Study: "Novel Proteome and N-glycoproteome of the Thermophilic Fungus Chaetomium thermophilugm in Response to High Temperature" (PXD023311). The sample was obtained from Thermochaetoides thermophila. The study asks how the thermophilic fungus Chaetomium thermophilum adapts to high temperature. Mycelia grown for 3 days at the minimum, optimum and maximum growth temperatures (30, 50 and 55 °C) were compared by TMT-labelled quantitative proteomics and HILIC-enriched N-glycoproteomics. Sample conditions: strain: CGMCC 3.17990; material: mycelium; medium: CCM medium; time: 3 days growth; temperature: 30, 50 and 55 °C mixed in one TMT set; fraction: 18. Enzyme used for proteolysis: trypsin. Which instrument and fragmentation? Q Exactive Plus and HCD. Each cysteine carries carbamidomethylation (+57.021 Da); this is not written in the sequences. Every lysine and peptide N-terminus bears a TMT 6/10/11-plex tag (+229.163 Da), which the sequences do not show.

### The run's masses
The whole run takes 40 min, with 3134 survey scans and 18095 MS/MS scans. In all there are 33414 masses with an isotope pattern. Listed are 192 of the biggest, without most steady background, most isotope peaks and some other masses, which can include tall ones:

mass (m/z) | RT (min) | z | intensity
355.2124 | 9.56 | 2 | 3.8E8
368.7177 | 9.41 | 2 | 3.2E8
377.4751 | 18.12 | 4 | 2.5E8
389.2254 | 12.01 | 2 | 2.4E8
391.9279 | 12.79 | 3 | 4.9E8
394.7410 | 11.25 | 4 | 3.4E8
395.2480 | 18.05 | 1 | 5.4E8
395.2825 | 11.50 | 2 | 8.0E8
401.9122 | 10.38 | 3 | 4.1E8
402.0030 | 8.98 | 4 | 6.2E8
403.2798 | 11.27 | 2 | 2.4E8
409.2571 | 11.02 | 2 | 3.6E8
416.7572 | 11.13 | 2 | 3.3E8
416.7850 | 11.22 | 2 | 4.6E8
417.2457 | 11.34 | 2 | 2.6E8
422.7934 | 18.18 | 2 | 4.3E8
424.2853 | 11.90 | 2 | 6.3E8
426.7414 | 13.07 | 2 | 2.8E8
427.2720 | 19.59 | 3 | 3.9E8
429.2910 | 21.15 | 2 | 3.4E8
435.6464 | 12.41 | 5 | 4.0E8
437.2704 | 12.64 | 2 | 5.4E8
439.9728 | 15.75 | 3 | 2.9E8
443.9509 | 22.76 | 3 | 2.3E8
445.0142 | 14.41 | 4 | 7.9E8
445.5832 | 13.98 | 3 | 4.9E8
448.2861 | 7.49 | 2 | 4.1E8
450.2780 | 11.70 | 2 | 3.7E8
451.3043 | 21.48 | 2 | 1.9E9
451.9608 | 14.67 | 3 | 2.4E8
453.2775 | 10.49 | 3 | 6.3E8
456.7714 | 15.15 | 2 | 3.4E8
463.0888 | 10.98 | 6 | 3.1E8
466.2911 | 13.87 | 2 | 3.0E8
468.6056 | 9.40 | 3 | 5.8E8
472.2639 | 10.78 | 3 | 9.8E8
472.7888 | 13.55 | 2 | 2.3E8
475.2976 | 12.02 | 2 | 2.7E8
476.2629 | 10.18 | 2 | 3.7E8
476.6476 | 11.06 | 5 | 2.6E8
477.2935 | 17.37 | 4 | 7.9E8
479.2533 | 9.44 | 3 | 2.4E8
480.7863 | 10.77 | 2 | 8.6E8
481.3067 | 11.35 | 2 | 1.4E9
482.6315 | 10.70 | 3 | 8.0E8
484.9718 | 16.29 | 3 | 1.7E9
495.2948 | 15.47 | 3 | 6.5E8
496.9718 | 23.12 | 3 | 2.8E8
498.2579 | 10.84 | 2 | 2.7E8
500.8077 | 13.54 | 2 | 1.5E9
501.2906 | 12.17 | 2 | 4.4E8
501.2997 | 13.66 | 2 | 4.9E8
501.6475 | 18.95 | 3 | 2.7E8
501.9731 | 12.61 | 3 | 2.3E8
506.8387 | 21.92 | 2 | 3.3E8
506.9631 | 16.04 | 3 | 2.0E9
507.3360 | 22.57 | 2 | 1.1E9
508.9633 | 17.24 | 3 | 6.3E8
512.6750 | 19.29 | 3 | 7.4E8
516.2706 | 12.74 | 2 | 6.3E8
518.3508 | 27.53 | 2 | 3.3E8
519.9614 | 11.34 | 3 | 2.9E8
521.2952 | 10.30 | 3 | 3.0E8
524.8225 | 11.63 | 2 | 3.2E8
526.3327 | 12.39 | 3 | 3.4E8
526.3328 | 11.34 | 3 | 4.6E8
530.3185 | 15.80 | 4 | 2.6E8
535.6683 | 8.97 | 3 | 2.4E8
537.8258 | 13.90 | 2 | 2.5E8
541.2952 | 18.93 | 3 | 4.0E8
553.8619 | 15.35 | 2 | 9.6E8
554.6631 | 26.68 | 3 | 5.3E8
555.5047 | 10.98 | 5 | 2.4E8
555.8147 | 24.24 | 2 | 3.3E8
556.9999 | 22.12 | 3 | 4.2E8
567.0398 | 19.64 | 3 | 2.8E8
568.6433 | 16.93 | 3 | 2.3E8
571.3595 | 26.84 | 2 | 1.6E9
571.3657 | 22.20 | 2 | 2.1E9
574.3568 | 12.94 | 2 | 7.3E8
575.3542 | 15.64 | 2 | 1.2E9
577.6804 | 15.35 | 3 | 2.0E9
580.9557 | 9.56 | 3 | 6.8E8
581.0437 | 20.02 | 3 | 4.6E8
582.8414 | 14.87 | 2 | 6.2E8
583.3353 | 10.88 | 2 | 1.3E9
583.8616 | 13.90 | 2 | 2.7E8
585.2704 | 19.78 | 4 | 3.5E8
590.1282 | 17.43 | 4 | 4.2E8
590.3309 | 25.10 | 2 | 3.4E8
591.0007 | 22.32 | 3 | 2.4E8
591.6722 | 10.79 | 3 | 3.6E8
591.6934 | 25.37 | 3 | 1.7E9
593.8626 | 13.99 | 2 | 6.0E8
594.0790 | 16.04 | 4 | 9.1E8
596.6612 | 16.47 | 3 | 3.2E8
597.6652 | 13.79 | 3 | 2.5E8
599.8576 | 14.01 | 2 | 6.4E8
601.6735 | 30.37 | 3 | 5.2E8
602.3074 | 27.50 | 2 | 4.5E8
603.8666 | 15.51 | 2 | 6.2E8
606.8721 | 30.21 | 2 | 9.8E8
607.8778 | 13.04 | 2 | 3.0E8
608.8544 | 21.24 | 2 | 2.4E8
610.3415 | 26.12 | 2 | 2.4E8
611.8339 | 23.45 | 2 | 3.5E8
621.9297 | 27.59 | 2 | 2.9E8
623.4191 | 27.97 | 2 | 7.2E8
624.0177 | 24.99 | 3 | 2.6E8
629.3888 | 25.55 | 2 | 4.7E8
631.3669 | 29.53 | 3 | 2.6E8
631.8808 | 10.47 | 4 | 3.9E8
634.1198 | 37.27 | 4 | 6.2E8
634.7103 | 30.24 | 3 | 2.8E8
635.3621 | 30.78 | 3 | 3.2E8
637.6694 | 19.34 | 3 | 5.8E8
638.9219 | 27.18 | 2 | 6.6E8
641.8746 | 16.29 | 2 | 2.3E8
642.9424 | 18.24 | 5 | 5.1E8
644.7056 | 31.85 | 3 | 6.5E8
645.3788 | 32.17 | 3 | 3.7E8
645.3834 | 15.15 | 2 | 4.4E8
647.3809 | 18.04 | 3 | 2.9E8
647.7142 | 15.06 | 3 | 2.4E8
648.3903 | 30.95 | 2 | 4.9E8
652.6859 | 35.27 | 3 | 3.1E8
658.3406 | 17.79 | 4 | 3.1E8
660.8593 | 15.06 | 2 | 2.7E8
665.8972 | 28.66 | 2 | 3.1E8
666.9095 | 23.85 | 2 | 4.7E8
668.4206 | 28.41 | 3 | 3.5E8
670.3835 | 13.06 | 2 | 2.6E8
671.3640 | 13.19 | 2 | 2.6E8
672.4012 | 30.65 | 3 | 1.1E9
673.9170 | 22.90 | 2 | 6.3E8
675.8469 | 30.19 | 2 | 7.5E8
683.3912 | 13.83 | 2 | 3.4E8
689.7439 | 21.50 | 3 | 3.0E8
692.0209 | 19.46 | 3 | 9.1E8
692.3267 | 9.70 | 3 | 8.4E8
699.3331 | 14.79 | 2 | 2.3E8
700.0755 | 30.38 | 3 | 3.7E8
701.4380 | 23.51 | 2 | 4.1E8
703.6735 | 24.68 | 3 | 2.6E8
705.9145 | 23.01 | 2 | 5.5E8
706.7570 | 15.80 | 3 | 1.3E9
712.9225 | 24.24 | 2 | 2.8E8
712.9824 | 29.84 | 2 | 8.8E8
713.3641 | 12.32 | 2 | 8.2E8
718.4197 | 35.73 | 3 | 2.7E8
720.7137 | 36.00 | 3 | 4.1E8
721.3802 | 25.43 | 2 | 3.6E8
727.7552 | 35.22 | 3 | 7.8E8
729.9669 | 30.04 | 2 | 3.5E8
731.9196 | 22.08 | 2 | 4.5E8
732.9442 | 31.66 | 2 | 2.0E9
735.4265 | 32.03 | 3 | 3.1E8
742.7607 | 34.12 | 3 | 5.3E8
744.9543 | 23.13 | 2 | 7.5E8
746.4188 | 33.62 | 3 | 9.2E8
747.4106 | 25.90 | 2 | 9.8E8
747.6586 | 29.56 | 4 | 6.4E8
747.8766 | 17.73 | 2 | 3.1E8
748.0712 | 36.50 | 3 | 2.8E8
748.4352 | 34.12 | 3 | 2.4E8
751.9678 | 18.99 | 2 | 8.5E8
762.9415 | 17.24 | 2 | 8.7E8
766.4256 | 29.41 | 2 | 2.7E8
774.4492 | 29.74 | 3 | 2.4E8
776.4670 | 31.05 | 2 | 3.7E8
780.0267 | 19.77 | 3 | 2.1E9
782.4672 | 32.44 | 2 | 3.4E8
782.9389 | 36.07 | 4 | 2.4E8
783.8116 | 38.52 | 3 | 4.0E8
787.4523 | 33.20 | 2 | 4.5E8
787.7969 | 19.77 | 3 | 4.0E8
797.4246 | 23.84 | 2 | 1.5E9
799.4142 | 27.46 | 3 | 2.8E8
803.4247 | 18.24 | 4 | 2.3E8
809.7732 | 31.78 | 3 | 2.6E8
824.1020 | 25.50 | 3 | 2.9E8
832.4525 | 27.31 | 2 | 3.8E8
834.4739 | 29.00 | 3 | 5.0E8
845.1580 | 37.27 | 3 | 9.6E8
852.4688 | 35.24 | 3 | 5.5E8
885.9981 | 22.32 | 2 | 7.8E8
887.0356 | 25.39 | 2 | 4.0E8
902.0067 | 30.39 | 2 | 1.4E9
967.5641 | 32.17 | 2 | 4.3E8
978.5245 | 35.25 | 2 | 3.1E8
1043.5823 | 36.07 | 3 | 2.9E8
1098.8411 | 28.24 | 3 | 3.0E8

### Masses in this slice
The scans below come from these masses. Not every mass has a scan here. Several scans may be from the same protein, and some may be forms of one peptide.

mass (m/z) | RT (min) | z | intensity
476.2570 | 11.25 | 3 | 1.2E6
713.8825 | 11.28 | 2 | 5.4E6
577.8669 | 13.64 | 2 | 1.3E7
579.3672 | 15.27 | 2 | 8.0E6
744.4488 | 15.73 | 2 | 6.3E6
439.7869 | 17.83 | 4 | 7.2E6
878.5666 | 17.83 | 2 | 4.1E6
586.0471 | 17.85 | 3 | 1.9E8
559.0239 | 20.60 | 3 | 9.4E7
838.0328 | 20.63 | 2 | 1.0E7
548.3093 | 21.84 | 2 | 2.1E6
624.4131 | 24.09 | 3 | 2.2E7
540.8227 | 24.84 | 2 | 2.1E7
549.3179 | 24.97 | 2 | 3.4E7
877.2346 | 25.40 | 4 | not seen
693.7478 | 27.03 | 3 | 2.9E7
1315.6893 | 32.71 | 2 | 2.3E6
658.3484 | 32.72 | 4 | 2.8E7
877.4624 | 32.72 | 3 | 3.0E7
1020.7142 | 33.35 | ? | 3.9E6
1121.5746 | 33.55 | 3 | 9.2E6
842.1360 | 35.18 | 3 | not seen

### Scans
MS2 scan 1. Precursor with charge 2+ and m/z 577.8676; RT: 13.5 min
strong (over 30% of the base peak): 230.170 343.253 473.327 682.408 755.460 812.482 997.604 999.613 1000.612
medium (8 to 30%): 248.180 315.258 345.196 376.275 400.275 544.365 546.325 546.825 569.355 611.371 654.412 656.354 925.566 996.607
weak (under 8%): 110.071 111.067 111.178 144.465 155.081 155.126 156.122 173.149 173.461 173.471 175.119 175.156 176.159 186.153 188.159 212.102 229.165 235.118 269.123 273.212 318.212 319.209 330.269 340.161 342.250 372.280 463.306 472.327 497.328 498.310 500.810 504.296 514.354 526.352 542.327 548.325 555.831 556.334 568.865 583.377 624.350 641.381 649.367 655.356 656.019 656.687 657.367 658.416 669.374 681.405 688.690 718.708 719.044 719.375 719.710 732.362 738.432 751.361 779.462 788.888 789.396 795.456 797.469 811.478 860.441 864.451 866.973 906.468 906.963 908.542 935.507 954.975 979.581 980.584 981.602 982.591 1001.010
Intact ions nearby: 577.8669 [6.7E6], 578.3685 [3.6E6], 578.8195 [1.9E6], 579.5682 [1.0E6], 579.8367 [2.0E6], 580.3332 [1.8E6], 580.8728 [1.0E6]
Identified fragments:
* 376.275 = y1
* 473.327 = y2
* 544.365 = y3
* 755.460 = y5
* 812.482 = y6
* 343.253 = b1
* 400.275 = b2
* 497.328 = b3
* 611.371 = b4
* 682.408 = b5
* 779.462 = b6
* 526.352 = y3-H2O
* 641.381 = y4-NH3
* 738.432 = y5-NH3
* 795.456 = y6-NH3
* 315.258 = a1
* 372.280 = a2
* 583.377 = a4
* 654.412 = a5
* 568.865 = precursor-H2O^2+
* 569.355 = precursor-NH3^2+
* 155.081 = GP internal
* 212.102 = PN internal
* 269.123 = GPN internal
* 340.161 = GPNA internal
* 230.170 = tag ion
Candidate: LGPNAPK
Match confidence: 99%

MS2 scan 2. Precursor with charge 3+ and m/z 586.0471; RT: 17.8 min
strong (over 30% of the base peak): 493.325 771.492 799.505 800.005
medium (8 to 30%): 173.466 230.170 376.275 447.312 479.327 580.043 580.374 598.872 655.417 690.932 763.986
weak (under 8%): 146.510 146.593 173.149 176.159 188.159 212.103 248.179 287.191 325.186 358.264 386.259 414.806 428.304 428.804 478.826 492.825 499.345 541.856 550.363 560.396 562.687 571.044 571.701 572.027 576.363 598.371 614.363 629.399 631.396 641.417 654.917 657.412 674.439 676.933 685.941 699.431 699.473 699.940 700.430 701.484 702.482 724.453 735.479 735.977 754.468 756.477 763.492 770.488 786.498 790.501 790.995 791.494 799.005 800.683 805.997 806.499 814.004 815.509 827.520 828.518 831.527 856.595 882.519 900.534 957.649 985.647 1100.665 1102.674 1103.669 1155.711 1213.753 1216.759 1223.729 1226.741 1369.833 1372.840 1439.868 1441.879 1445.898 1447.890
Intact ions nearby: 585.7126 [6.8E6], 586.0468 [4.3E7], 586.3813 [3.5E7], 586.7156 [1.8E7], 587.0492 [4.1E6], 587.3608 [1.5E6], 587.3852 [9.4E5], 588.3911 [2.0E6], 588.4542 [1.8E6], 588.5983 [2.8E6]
Identified fragments:
* 376.275 = y1
* 447.312 = y2
* 560.396 = y3
* 674.439 = y4
* 771.492 = y5
* 900.534 = y6
* 629.399 = y7^2+
* 685.941 = y8^2+
* 735.479 = y9^2+
* 287.191 = b1
* 386.259 = b2
* 499.345 = b3
* 856.595 = b4
* 428.804 = b4^2+
* 985.647 = b5
* 493.325 = b5^2+
* 541.856 = b6^2+
* 598.872 = b7^2+
* 655.417 = b8^2+
* 690.932 = b9^2+
* 657.412 = y4-NH3
* 754.468 = y5-NH3
* 882.519 = y6-H2O
* 676.933 = y8-H2O^2+
* 358.264 = a2
* 957.649 = a5
* 580.043 = precursor-H2O^3+
* 580.374 = precursor-NH3^3+
* 212.103 = PN internal
* 325.186 = PNL internal
* 230.170 = tag ion
* 735.977 = y9^2+ isotope
Candidate: GVLKEPNLAK
Match confidence: 99%

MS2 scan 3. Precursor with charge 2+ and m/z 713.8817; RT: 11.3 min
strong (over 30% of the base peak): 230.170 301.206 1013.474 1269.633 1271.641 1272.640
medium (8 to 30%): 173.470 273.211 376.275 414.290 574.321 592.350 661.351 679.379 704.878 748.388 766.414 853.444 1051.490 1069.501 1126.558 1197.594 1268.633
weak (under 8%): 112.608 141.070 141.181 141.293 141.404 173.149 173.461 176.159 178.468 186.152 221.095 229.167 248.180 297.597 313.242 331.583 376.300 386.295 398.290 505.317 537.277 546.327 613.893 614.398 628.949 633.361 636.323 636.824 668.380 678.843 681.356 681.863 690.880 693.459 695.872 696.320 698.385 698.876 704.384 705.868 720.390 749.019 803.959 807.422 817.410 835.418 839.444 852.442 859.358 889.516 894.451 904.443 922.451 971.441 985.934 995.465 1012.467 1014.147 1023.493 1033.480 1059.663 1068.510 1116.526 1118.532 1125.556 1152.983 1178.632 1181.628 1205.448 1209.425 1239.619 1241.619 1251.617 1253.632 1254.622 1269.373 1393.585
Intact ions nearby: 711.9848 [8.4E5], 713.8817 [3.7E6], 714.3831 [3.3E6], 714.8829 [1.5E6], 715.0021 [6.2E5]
Identified fragments:
* 376.275 = y1
* 505.317 = y2
* 592.350 = y3
* 679.379 = y4
* 766.414 = y5
* 853.444 = y6
* 1013.474 = y7
* 1126.558 = y8
* 301.206 = b1
* 414.290 = b2
* 574.321 = b3
* 661.351 = b4
* 748.388 = b5
* 835.418 = b6
* 922.451 = b7
* 1051.490 = b8
* 995.465 = y7-H2O
* 817.410 = b6-H2O
* 904.443 = b7-H2O
* 1033.480 = b8-H2O
* 273.211 = a1
* 386.295 = a2
* 546.327 = a3
* 633.361 = a4
* 720.390 = a5
* 807.422 = a6
* 894.451 = a7
* 1023.493 = a8
* 704.878 = precursor-H2O^2+
* 230.170 = tag ion
Candidate: ALCSSSSEK
Match confidence: 99%

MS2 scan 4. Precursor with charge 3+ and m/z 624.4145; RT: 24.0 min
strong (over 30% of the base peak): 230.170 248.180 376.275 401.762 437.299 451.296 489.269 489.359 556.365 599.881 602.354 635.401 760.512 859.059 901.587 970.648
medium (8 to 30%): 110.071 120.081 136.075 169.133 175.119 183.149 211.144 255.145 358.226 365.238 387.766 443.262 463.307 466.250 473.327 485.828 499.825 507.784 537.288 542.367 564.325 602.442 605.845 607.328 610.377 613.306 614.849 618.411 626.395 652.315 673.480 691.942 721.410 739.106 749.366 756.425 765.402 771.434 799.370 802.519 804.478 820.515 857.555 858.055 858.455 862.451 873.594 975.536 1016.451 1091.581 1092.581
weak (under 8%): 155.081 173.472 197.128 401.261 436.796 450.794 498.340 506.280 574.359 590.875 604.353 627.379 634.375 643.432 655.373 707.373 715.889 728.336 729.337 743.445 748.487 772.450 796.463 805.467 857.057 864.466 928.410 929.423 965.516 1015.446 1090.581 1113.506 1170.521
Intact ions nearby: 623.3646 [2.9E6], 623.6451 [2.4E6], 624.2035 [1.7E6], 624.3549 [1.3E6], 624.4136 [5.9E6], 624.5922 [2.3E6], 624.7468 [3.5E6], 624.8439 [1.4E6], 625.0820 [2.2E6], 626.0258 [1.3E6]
Identified fragments:
* 376.275 = y1
* 489.359 = y2
* 602.442 = y3
* 673.480 = y4
* 760.512 = y5
* 873.594 = y6
* 437.299 = y6^2+
* 970.648 = y7
* 485.828 = y7^2+
* 802.519 = b3
* 401.762 = b3^2+
* 901.587 = b4
* 451.296 = b4^2+
* 499.825 = b5^2+
* 556.365 = b6^2+
* 599.881 = b7^2+
* 635.401 = b8^2+
* 691.942 = b9^2+
* 748.487 = b10^2+
* 590.875 = b7-H2O^2+
* 626.395 = b8-H2O^2+
* 618.411 = precursor-H2O^3+
* 169.133 = VP-CO internal
* 183.149 = PL-CO internal
* 197.128 = VP internal
* 211.144 = PL internal
* 230.170 = tag ion
Candidate: KQSVPLSALIK
Match confidence: 99%

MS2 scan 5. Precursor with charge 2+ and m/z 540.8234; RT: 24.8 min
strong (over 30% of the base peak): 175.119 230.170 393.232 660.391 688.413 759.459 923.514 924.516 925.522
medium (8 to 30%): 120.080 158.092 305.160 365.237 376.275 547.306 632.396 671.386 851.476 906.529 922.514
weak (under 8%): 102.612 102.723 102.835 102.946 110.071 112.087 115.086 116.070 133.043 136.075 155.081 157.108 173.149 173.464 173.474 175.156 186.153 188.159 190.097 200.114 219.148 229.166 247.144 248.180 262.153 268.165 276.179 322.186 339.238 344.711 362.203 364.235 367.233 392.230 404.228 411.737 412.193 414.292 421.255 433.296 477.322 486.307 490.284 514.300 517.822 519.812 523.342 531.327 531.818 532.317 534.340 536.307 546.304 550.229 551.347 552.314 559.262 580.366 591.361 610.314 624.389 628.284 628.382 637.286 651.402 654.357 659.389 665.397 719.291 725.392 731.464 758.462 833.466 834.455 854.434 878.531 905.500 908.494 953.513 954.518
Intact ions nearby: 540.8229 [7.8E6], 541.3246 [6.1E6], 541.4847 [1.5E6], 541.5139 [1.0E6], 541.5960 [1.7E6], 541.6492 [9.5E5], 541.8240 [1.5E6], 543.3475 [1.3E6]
Identified fragments:
* 175.119 = y1
* 322.186 = y2
* 421.255 = y3
* 534.340 = y4
* 591.361 = y5
* 688.413 = y6
* 344.711 = y6^2+
* 393.232 = b1
* 490.284 = b2
* 547.306 = b3
* 660.391 = b4
* 759.459 = b5
* 906.529 = b6
* 157.108 = y1-H2O
* 158.092 = y1-NH3
* 305.160 = y2-NH3
* 404.228 = y3-NH3
* 671.386 = y6-NH3
* 365.237 = a1
* 632.396 = a4
* 731.464 = a5
* 878.531 = a6
* 531.818 = precursor-H2O^2+
* 155.081 = PG internal
* 219.148 = VF-CO internal
* 247.144 = VF internal
* 268.165 = PGL internal
* 367.233 = PGLV internal
* 514.300 = PGLVF internal
* 112.087 = R-NH3 immonium
* 120.080 = F immonium
* 136.075 = Y immonium
* 230.170 = tag ion
* 532.317 = precursor-H2O^2+ isotope
Candidate: YPGLVFR
Match confidence: 99%

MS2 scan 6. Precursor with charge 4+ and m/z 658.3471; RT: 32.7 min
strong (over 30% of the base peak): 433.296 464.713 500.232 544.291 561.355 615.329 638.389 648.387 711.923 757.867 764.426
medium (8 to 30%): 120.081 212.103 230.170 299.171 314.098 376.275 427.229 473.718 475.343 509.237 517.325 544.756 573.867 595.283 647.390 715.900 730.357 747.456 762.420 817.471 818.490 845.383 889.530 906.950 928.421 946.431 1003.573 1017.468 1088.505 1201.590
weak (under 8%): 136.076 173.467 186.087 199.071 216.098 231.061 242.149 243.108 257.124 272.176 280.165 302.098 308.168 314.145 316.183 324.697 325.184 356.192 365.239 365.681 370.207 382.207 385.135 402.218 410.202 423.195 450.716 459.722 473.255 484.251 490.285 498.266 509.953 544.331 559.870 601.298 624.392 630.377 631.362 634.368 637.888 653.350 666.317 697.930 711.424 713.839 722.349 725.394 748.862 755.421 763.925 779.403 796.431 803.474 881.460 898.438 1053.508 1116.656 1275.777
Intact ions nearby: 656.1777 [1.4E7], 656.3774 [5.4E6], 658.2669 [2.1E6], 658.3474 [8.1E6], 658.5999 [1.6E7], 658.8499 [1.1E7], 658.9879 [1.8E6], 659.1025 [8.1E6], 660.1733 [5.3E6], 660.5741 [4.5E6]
Identified fragments:
* 376.275 = y1
* 433.296 = y2
* 561.355 = y3
* 648.387 = y4
* 324.697 = y4^2+
* 747.456 = y5
* 818.490 = y6
* 889.530 = y7
* 1003.573 = y8
* 1116.656 = y9
* 402.218 = b2
* 473.255 = b3
* 544.291 = b4
* 615.329 = b5
* 730.357 = b6
* 845.383 = b7
* 946.431 = b8
* 1017.468 = b9
* 1088.505 = b10
* 1201.590 = b11
* 544.331 = y3-NH3
* 630.377 = y4-H2O
* 631.362 = y4-NH3
* 316.183 = y4-NH3^2+
* 928.421 = b8-H2O
* 186.087 = NA internal
* 216.098 = SQ internal
* 231.061 = DD internal
* 242.149 = LQ internal
* 243.108 = QN internal
* 257.124 = NAA internal
* 299.171 = NAI internal
* 302.098 = ADD internal
* 314.145 = QNA internal
* 356.192 = LQN internal
* 370.207 = AINA internal
* 427.229 = ALQN internal
* 230.170 = tag ion
Candidate: GDAAADDTAALQNAINAAVSQGK
Match confidence: 99%

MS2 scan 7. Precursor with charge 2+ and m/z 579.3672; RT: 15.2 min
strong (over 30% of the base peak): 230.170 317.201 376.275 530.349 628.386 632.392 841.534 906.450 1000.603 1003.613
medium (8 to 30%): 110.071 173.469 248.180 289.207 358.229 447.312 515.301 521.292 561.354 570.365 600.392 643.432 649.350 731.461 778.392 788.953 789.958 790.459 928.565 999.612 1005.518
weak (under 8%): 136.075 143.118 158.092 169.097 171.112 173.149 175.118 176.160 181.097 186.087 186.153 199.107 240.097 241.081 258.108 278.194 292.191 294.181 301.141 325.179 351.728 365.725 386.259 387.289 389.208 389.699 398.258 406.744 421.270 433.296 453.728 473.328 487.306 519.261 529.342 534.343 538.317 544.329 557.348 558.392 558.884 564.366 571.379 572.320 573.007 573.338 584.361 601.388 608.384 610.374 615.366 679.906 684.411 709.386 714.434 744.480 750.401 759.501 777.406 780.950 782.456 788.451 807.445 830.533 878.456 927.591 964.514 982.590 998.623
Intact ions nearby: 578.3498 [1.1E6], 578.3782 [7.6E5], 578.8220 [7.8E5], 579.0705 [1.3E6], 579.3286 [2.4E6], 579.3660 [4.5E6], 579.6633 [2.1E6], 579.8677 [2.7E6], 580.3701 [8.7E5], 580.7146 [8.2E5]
Identified fragments:
* 376.275 = y1
* 433.296 = y2
* 530.349 = y3
* 643.432 = y4
* 744.480 = y5
* 841.534 = y6
* 421.270 = y6^2+
* 317.201 = b1
* 515.301 = b3
* 628.386 = b4
* 782.456 = b6
* 610.374 = b4-H2O
* 289.207 = a1
* 386.259 = a2
* 487.306 = a3
* 600.392 = a4
* 570.365 = precursor-H2O^2+
* 230.170 = tag ion
Candidate: SPTLPGK
Match confidence: 99%

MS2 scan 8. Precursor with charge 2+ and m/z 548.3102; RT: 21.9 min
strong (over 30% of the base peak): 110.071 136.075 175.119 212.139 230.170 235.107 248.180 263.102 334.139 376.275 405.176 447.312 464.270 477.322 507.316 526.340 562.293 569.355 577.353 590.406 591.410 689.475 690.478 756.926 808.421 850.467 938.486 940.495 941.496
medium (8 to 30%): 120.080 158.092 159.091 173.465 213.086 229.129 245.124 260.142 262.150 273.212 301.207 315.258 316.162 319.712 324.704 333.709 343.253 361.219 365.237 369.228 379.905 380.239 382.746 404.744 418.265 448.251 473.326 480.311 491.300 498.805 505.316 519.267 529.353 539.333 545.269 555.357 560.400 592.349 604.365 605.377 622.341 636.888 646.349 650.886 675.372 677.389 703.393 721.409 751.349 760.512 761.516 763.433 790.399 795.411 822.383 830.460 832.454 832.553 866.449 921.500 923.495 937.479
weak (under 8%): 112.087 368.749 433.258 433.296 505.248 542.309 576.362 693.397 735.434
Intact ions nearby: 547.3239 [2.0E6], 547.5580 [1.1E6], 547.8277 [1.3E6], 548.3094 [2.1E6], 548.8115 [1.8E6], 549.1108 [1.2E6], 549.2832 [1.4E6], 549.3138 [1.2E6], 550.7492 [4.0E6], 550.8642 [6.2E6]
Identified fragments:
* 175.119 = y1
* 519.267 = y4
* 795.411 = y6
* 301.207 = b1
* 464.270 = b2
* 577.353 = b3
* 763.433 = b4
* 850.467 = b5
* 921.500 = b6
* 158.092 = y1-NH3
* 229.129 = y2-NH3
* 316.162 = y3-NH3
* 832.454 = b5-H2O
* 273.212 = a1
* 735.434 = a4
* 112.087 = R-NH3 immonium
* 136.075 = Y immonium
* 159.091 = W immonium
* 230.170 = tag ion
Candidate: AYIWSAR
Match confidence: 99%

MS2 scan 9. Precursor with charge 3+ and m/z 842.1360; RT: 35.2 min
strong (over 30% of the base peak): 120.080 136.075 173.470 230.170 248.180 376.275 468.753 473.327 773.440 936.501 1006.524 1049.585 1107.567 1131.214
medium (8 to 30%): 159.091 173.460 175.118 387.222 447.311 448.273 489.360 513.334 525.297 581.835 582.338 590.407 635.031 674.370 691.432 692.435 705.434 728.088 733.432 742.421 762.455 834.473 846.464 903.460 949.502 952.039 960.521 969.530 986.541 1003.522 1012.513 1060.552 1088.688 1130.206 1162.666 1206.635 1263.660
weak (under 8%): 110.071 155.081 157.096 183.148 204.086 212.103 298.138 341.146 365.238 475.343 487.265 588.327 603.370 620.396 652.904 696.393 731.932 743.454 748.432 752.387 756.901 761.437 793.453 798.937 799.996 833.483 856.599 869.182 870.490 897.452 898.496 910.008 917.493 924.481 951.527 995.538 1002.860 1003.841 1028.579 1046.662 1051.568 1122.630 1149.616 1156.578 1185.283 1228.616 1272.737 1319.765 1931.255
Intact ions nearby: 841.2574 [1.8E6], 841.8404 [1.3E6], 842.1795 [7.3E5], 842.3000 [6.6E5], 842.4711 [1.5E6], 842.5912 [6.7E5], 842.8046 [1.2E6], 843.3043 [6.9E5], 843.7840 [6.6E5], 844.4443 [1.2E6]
Identified fragments:
* 376.275 = y1
* 489.360 = y2
* 590.407 = y3
* 705.434 = y4
* 834.473 = y5
* 949.502 = y6
* 1006.524 = y7
* 1107.567 = y8
* 1206.635 = y9
* 1263.660 = y10
* 448.273 = b2
* 674.370 = b4
* 773.440 = b5
* 936.501 = b6
* 1049.585 = b7
* 1162.666 = b8
* 120.080 = F immonium
* 136.075 = Y immonium
* 230.170 = tag ion
Candidate: AFPEVYLIVGVTGDEDTLK
Match confidence: 99%

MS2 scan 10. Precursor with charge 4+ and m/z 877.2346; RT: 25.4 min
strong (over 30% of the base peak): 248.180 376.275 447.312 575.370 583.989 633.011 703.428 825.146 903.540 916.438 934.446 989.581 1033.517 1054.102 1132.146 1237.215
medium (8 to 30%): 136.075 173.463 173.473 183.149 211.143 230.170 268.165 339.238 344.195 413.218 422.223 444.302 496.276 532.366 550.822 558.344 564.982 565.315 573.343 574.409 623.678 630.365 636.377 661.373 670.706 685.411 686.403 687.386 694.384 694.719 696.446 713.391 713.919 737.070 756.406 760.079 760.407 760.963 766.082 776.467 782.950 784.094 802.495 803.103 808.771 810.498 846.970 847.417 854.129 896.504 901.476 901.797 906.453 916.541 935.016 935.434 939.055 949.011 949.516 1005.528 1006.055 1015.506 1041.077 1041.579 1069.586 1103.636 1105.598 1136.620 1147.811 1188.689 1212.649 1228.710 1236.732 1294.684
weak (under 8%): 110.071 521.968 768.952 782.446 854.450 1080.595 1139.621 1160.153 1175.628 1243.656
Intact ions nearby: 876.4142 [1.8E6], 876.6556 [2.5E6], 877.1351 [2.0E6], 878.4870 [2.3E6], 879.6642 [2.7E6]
Identified fragments:
* 376.275 = y1
* 1147.811 = y4
* 574.409 = y4^2+
* 696.446 = y6^2+
* 760.963 = y7^2+
* 810.498 = y8^2+
* 903.540 = y9^2+
* 939.055 = y10^2+
* 989.581 = y11^2+
* 1054.102 = y12^2+
* 1103.636 = y13^2+
* 1132.146 = y14^2+
* 1188.689 = y15^2+
* 1237.215 = y16^2+
* 825.146 = y16^3+
* 444.302 = b2
* 573.343 = b3
* 630.365 = b4
* 687.386 = b5
* 847.417 = b6
* 934.446 = b7
* 1033.517 = b8
* 1243.656 = b10
* 1228.710 = y16-NH3^2+
* 916.438 = b7-H2O
* 1015.506 = b8-H2O
* 906.453 = a7
* 1005.528 = a8
* 183.149 = PI-CO internal
* 211.143 = PI internal
* 268.165 = PIG internal
* 496.276 = PIGVE internal
* 230.170 = tag ion
Candidate: TLEGGCSVPIGVETAWVEEDGKKK
Match confidence: 99%

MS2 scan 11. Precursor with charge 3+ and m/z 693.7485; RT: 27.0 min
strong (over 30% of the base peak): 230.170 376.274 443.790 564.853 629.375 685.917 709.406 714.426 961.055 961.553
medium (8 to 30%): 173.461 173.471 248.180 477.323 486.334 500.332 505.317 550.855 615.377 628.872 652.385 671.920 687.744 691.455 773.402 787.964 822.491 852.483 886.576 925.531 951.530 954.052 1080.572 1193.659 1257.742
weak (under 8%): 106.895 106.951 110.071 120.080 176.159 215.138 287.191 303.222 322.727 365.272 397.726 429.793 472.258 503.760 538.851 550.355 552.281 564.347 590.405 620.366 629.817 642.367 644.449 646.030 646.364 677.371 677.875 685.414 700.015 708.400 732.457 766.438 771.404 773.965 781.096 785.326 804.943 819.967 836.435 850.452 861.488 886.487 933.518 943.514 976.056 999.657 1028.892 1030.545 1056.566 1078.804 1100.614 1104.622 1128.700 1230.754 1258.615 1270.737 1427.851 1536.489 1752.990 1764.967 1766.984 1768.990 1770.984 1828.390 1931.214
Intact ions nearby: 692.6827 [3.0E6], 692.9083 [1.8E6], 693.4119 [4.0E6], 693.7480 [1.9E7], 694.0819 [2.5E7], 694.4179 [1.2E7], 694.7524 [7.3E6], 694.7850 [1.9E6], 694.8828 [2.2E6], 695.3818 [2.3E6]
Identified fragments:
* 376.274 = y1
* 505.317 = y2
* 652.385 = y3
* 709.406 = y4
* 822.491 = y5
* 951.530 = y6
* 1080.572 = y7
* 1193.659 = y8
* 287.191 = b1
* 644.449 = b2
* 322.727 = b2^2+
* 886.576 = b4
* 443.790 = b4^2+
* 999.657 = b5
* 500.332 = b5^2+
* 1128.700 = b6
* 564.853 = b6^2+
* 1257.742 = b7
* 629.375 = b7^2+
* 685.917 = b8^2+
* 1427.851 = b9
* 714.426 = b9^2+
* 787.964 = b10^2+
* 852.483 = b11^2+
* 933.518 = y6-H2O
* 620.366 = b7-H2O^2+
* 687.744 = precursor-H2O^3+
* 120.080 = F immonium
* 230.170 = tag ion
Candidate: GKLELEELGFEK
Match confidence: 99%

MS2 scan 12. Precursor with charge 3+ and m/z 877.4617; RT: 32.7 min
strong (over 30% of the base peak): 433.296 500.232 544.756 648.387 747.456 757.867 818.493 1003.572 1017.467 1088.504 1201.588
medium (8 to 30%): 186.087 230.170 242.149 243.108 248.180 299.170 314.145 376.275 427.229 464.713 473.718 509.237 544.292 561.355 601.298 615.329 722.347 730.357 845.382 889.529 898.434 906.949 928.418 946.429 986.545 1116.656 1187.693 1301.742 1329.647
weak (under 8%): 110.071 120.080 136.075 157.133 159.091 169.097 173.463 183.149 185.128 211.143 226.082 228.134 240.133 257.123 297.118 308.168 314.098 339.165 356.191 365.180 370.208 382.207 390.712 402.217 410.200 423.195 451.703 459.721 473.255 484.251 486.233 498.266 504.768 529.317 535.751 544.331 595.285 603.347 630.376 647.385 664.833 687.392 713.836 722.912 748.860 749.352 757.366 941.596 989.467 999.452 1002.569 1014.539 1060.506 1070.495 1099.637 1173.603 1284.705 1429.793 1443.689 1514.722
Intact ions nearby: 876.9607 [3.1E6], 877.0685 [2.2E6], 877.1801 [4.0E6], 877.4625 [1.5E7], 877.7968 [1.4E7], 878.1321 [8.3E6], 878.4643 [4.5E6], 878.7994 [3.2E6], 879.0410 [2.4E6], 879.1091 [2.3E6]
Same neutral mass as scan 6, at another charge and at about the same time. Recurring here: that scan's y2, y3, y4, y5, y6, y7, y8 and y9.
Identified fragments:
* 376.275 = y1
* 433.296 = y2
* 561.355 = y3
* 648.387 = y4
* 747.456 = y5
* 818.493 = y6
* 889.529 = y7
* 1003.572 = y8
* 1116.656 = y9
* 1187.693 = y10
* 1301.742 = y11
* 1429.793 = y12
* 402.217 = b2
* 473.255 = b3
* 544.292 = b4
* 615.329 = b5
* 730.357 = b6
* 845.382 = b7
* 946.429 = b8
* 1017.467 = b9
* 1088.504 = b10
* 1201.588 = b11
* 1329.647 = b12
* 1443.689 = b13
* 1514.722 = b14
* 544.331 = y3-NH3
* 630.376 = y4-H2O
* 986.545 = y8-NH3
* 1099.637 = y9-NH3
* 1284.705 = y11-NH3
* 928.418 = b8-H2O
* 999.452 = b9-H2O
* 1070.495 = b10-H2O
* 989.467 = a9
* 1060.506 = a10
* 157.133 = AL-CO internal
* 185.128 = AL internal
* 186.087 = NA internal
* 228.134 = IN internal
* 242.149 = LQ internal
* 243.108 = QN internal
* 257.123 = NAA internal
* 299.170 = NAI internal
* 314.145 = QNA internal
* 356.191 = LQN internal
* 370.208 = AINA internal
* 427.229 = ALQN internal
* 230.170 = tag ion
Candidate: GDAAADDTAALQNAINAAVSQGK
Match confidence: 99%

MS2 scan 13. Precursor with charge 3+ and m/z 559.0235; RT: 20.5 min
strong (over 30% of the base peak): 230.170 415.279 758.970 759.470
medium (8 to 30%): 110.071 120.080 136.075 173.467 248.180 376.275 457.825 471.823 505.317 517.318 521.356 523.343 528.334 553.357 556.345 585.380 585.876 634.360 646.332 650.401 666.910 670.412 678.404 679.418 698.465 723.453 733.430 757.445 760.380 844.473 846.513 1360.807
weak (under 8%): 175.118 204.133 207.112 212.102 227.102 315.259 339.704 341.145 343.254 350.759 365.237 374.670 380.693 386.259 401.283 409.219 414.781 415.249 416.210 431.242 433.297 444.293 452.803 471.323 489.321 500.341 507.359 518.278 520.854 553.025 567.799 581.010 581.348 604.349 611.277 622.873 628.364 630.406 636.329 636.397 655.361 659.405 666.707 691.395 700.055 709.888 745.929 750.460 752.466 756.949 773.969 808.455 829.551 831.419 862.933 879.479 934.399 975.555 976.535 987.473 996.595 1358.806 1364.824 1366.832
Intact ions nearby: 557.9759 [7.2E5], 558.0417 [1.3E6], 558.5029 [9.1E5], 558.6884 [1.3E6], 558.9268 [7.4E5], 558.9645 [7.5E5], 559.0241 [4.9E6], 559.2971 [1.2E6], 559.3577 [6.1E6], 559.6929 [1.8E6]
Identified fragments:
* 376.275 = y1
* 505.317 = y2
* 634.360 = y3
* 733.430 = y4
* 846.513 = y5
* 975.555 = y6
* 666.910 = y7^2+
* 343.254 = b1
* 350.759 = b2^2+
* 829.551 = b3
* 415.279 = b3^2+
* 471.823 = b4^2+
* 521.356 = b5^2+
* 585.876 = b6^2+
* 650.401 = b7^2+
* 415.249 = y5-NH3^2+
* 315.259 = a1
* 553.025 = precursor-H2O^3+
* 230.170 = tag ion
* 553.357 = precursor-H2O^3+ isotope
Candidate: IKEIVEEK
Match confidence: 99%

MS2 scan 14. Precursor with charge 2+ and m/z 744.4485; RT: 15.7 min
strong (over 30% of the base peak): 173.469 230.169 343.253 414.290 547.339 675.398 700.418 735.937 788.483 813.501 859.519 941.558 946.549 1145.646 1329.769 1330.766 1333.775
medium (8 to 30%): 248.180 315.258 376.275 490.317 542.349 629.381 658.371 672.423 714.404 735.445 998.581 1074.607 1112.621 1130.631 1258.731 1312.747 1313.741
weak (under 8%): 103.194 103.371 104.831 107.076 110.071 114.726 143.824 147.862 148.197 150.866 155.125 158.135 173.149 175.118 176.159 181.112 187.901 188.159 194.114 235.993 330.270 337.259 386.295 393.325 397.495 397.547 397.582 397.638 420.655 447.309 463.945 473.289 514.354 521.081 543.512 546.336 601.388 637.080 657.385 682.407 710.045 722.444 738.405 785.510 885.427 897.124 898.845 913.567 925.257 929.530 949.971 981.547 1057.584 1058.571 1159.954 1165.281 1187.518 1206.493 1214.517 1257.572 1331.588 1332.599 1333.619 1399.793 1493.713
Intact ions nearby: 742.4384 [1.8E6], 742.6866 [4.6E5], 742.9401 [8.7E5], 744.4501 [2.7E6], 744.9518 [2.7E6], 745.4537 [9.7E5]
Identified fragments:
* 376.275 = y1
* 490.317 = y2
* 547.339 = y3
* 675.398 = y4
* 788.483 = y5
* 859.519 = y6
* 946.549 = y7
* 1074.607 = y8
* 1145.646 = y9
* 343.253 = b1
* 414.290 = b2
* 542.349 = b3
* 629.381 = b4
* 700.418 = b5
* 813.501 = b6
* 941.558 = b7
* 998.581 = b8
* 1112.621 = b9
* 473.289 = y2-NH3
* 657.385 = y4-H2O
* 658.371 = y4-NH3
* 929.530 = y7-NH3
* 1057.584 = y8-NH3
* 682.407 = b5-H2O
* 981.547 = b8-NH3
* 315.258 = a1
* 386.295 = a2
* 514.354 = a3
* 601.388 = a4
* 672.423 = a5
* 785.510 = a6
* 913.567 = a7
* 735.445 = precursor-H2O^2+
* 735.937 = precursor-NH3^2+
* 230.169 = tag ion
Candidate: LAQSAIQGNK
Match confidence: 99%

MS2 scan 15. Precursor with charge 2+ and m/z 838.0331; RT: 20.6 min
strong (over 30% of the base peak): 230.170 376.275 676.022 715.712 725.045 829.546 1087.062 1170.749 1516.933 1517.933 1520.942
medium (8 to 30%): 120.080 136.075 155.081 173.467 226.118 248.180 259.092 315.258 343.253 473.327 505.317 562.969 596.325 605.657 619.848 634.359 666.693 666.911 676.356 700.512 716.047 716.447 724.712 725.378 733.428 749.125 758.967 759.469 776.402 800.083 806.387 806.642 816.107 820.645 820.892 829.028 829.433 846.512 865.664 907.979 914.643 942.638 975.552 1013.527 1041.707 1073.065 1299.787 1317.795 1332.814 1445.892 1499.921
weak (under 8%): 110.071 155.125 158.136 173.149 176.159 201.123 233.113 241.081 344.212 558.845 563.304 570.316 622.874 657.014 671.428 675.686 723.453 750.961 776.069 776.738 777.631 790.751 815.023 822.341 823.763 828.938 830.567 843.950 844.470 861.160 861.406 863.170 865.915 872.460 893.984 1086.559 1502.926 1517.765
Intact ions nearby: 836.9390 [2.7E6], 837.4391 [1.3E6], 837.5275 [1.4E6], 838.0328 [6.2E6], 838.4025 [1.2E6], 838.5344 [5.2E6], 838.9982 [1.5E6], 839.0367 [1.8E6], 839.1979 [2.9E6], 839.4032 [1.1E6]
The same neutral mass as scan 13, at another charge and at about the same time. Recurring here: scan 13's b3, y1, y2, y3, y4, y5, y6 and y7^2+.
Identified fragments:
* 376.275 = y1
* 505.317 = y2
* 634.359 = y3
* 733.428 = y4
* 846.512 = y5
* 975.552 = y6
* 1332.814 = y7
* 666.911 = y7^2+
* 343.253 = b1
* 700.512 = b2
* 829.546 = b3
* 942.638 = b4
* 1041.707 = b5
* 1170.749 = b6
* 1299.787 = b7
* 315.258 = a1
* 914.643 = a4
* 829.028 = precursor-H2O^2+
* 230.170 = tag ion
Candidate: IKEIVEEK
Match confidence: 99%

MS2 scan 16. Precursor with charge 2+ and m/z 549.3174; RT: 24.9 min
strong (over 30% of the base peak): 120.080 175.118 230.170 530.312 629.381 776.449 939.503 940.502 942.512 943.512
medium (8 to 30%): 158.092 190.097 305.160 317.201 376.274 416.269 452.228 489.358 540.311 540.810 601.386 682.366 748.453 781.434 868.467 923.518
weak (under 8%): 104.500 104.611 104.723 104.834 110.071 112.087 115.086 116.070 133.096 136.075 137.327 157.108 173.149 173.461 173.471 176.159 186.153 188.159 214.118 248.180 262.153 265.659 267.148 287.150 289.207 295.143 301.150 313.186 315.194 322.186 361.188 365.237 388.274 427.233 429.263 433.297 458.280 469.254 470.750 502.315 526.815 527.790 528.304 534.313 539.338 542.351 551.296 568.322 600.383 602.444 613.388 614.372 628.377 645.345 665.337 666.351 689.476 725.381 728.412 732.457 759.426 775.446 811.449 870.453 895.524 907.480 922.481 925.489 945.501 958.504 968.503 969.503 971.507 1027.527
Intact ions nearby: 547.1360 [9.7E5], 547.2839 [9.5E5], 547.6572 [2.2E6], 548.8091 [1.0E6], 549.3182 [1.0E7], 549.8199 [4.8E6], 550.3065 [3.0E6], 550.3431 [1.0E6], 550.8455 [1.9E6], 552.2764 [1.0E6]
Identified fragments:
* 175.118 = y1
* 322.186 = y2
* 469.254 = y3
* 568.322 = y4
* 682.366 = y5
* 781.434 = y6
* 317.201 = b1
* 416.269 = b2
* 530.312 = b3
* 629.381 = b4
* 776.449 = b5
* 923.518 = b6
* 157.108 = y1-H2O
* 158.092 = y1-NH3
* 305.160 = y2-NH3
* 452.228 = y3-NH3
* 551.296 = y4-NH3
* 665.337 = y5-NH3
* 759.426 = b5-NH3
* 289.207 = a1
* 388.274 = a2
* 502.315 = a3
* 601.386 = a4
* 748.453 = a5
* 895.524 = a6
* 540.311 = precursor-H2O^2+
* 540.810 = precursor-NH3^2+
* 214.118 = VN internal
* 267.148 = FF-CO internal
* 295.143 = FF internal
* 313.186 = VNV internal
* 361.188 = NVF internal
* 112.087 = R-NH3 immonium
* 120.080 = F immonium
* 230.170 = tag ion
Candidate: SVNVFFR
Match confidence: 99%

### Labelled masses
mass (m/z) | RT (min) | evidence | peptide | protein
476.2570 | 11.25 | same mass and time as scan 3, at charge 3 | ALCSSSSEK | Uncharacterized protein (G0S6U1)
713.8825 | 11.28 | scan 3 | ALCSSSSEK | Uncharacterized protein (G0S6U1)
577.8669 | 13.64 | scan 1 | LGPNAPK | Uncharacterized protein (G0S6U1)
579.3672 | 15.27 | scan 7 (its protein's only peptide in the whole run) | SPTLPGK | TeaA receptor TeaR (G0SH19) (rests on one peptide)
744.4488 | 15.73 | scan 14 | LAQSAIQGNK | Peptidase C14 caspase domain-containing protein (G0SI51)
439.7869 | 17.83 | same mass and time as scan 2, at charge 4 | GVLKEPNLAK | Peptidase C14 caspase domain-containing protein (G0SI51)
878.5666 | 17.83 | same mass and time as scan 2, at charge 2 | GVLKEPNLAK | Peptidase C14 caspase domain-containing protein (G0SI51)
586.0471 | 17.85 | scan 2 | GVLKEPNLAK | Peptidase C14 caspase domain-containing protein (G0SI51)
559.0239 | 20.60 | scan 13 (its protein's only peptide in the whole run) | IKEIVEEK | Ubiquitin-like protein (G0SCJ4) (rests on one peptide)
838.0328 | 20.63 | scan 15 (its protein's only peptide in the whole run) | IKEIVEEK | Ubiquitin-like protein (G0SCJ4) (rests on one peptide)
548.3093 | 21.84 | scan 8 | AYIWSAR | Uncharacterized protein (G0S6U1)
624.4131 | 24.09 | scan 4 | KQSVPLSALIK | Uncharacterized protein (G0S6U1)
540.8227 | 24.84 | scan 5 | YPGLVFR | Porphobilinogen deaminase (G0S786)
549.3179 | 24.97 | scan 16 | SVNVFFR | Exo-beta-1,3-glucanase-like protein (G0SAQ5)
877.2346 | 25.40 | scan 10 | TLEGGCSVPIGVETAWVEEDGKKK | Porphobilinogen deaminase (G0S786)
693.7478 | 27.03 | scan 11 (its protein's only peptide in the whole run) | GKLELEELGFEK | D-arabinono-1,4-lactone oxidase (G0S1N8) (rests on one peptide)
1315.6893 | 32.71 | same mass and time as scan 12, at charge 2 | GDAAADDTAALQNAINAAVSQGK | Exo-beta-1,3-glucanase-like protein (G0SAQ5)
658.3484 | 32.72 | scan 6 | GDAAADDTAALQNAINAAVSQGK | Exo-beta-1,3-glucanase-like protein (G0SAQ5)
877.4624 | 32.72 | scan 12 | GDAAADDTAALQNAINAAVSQGK | Exo-beta-1,3-glucanase-like protein (G0SAQ5)
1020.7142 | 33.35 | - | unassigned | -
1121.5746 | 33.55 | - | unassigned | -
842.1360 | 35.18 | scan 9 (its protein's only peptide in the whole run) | AFPEVYLIVGVTGDEDTLK | choline-phosphate cytidylyltransferase (G0S9I0) (rests on one peptide)

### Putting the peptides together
- Scans 1, 3, 4 and 8: 4 peptides of Uncharacterized protein (CTHT_0026870, G0S6U1, Chaetomium thermophilum). These scans cover residues 71-81, 216-224, 273-279 and 297-303 of its 360 residues.
- Scans 2 and 14: 2 peptides of Peptidase C14 caspase domain-containing protein (CTHT_0074520, G0SI51, Chaetomium thermophilum). These scans cover residues 275-284 and 312-321 of its 412 residues.
- Scans 5 and 10: 2 peptides of Porphobilinogen deaminase (CTHT_0027800, G0S786, Chaetomium thermophilum). These scans cover residues 149-155 and 257-280 of its 348 residues.
- Scans 6, 12 and 16: 2 peptides of Exo-beta-1,3-glucanase-like protein (CTHT_0043120, G0SAQ5, Chaetomium thermophilum). These scans cover residues 77-83 and 334-356 of its 700 residues.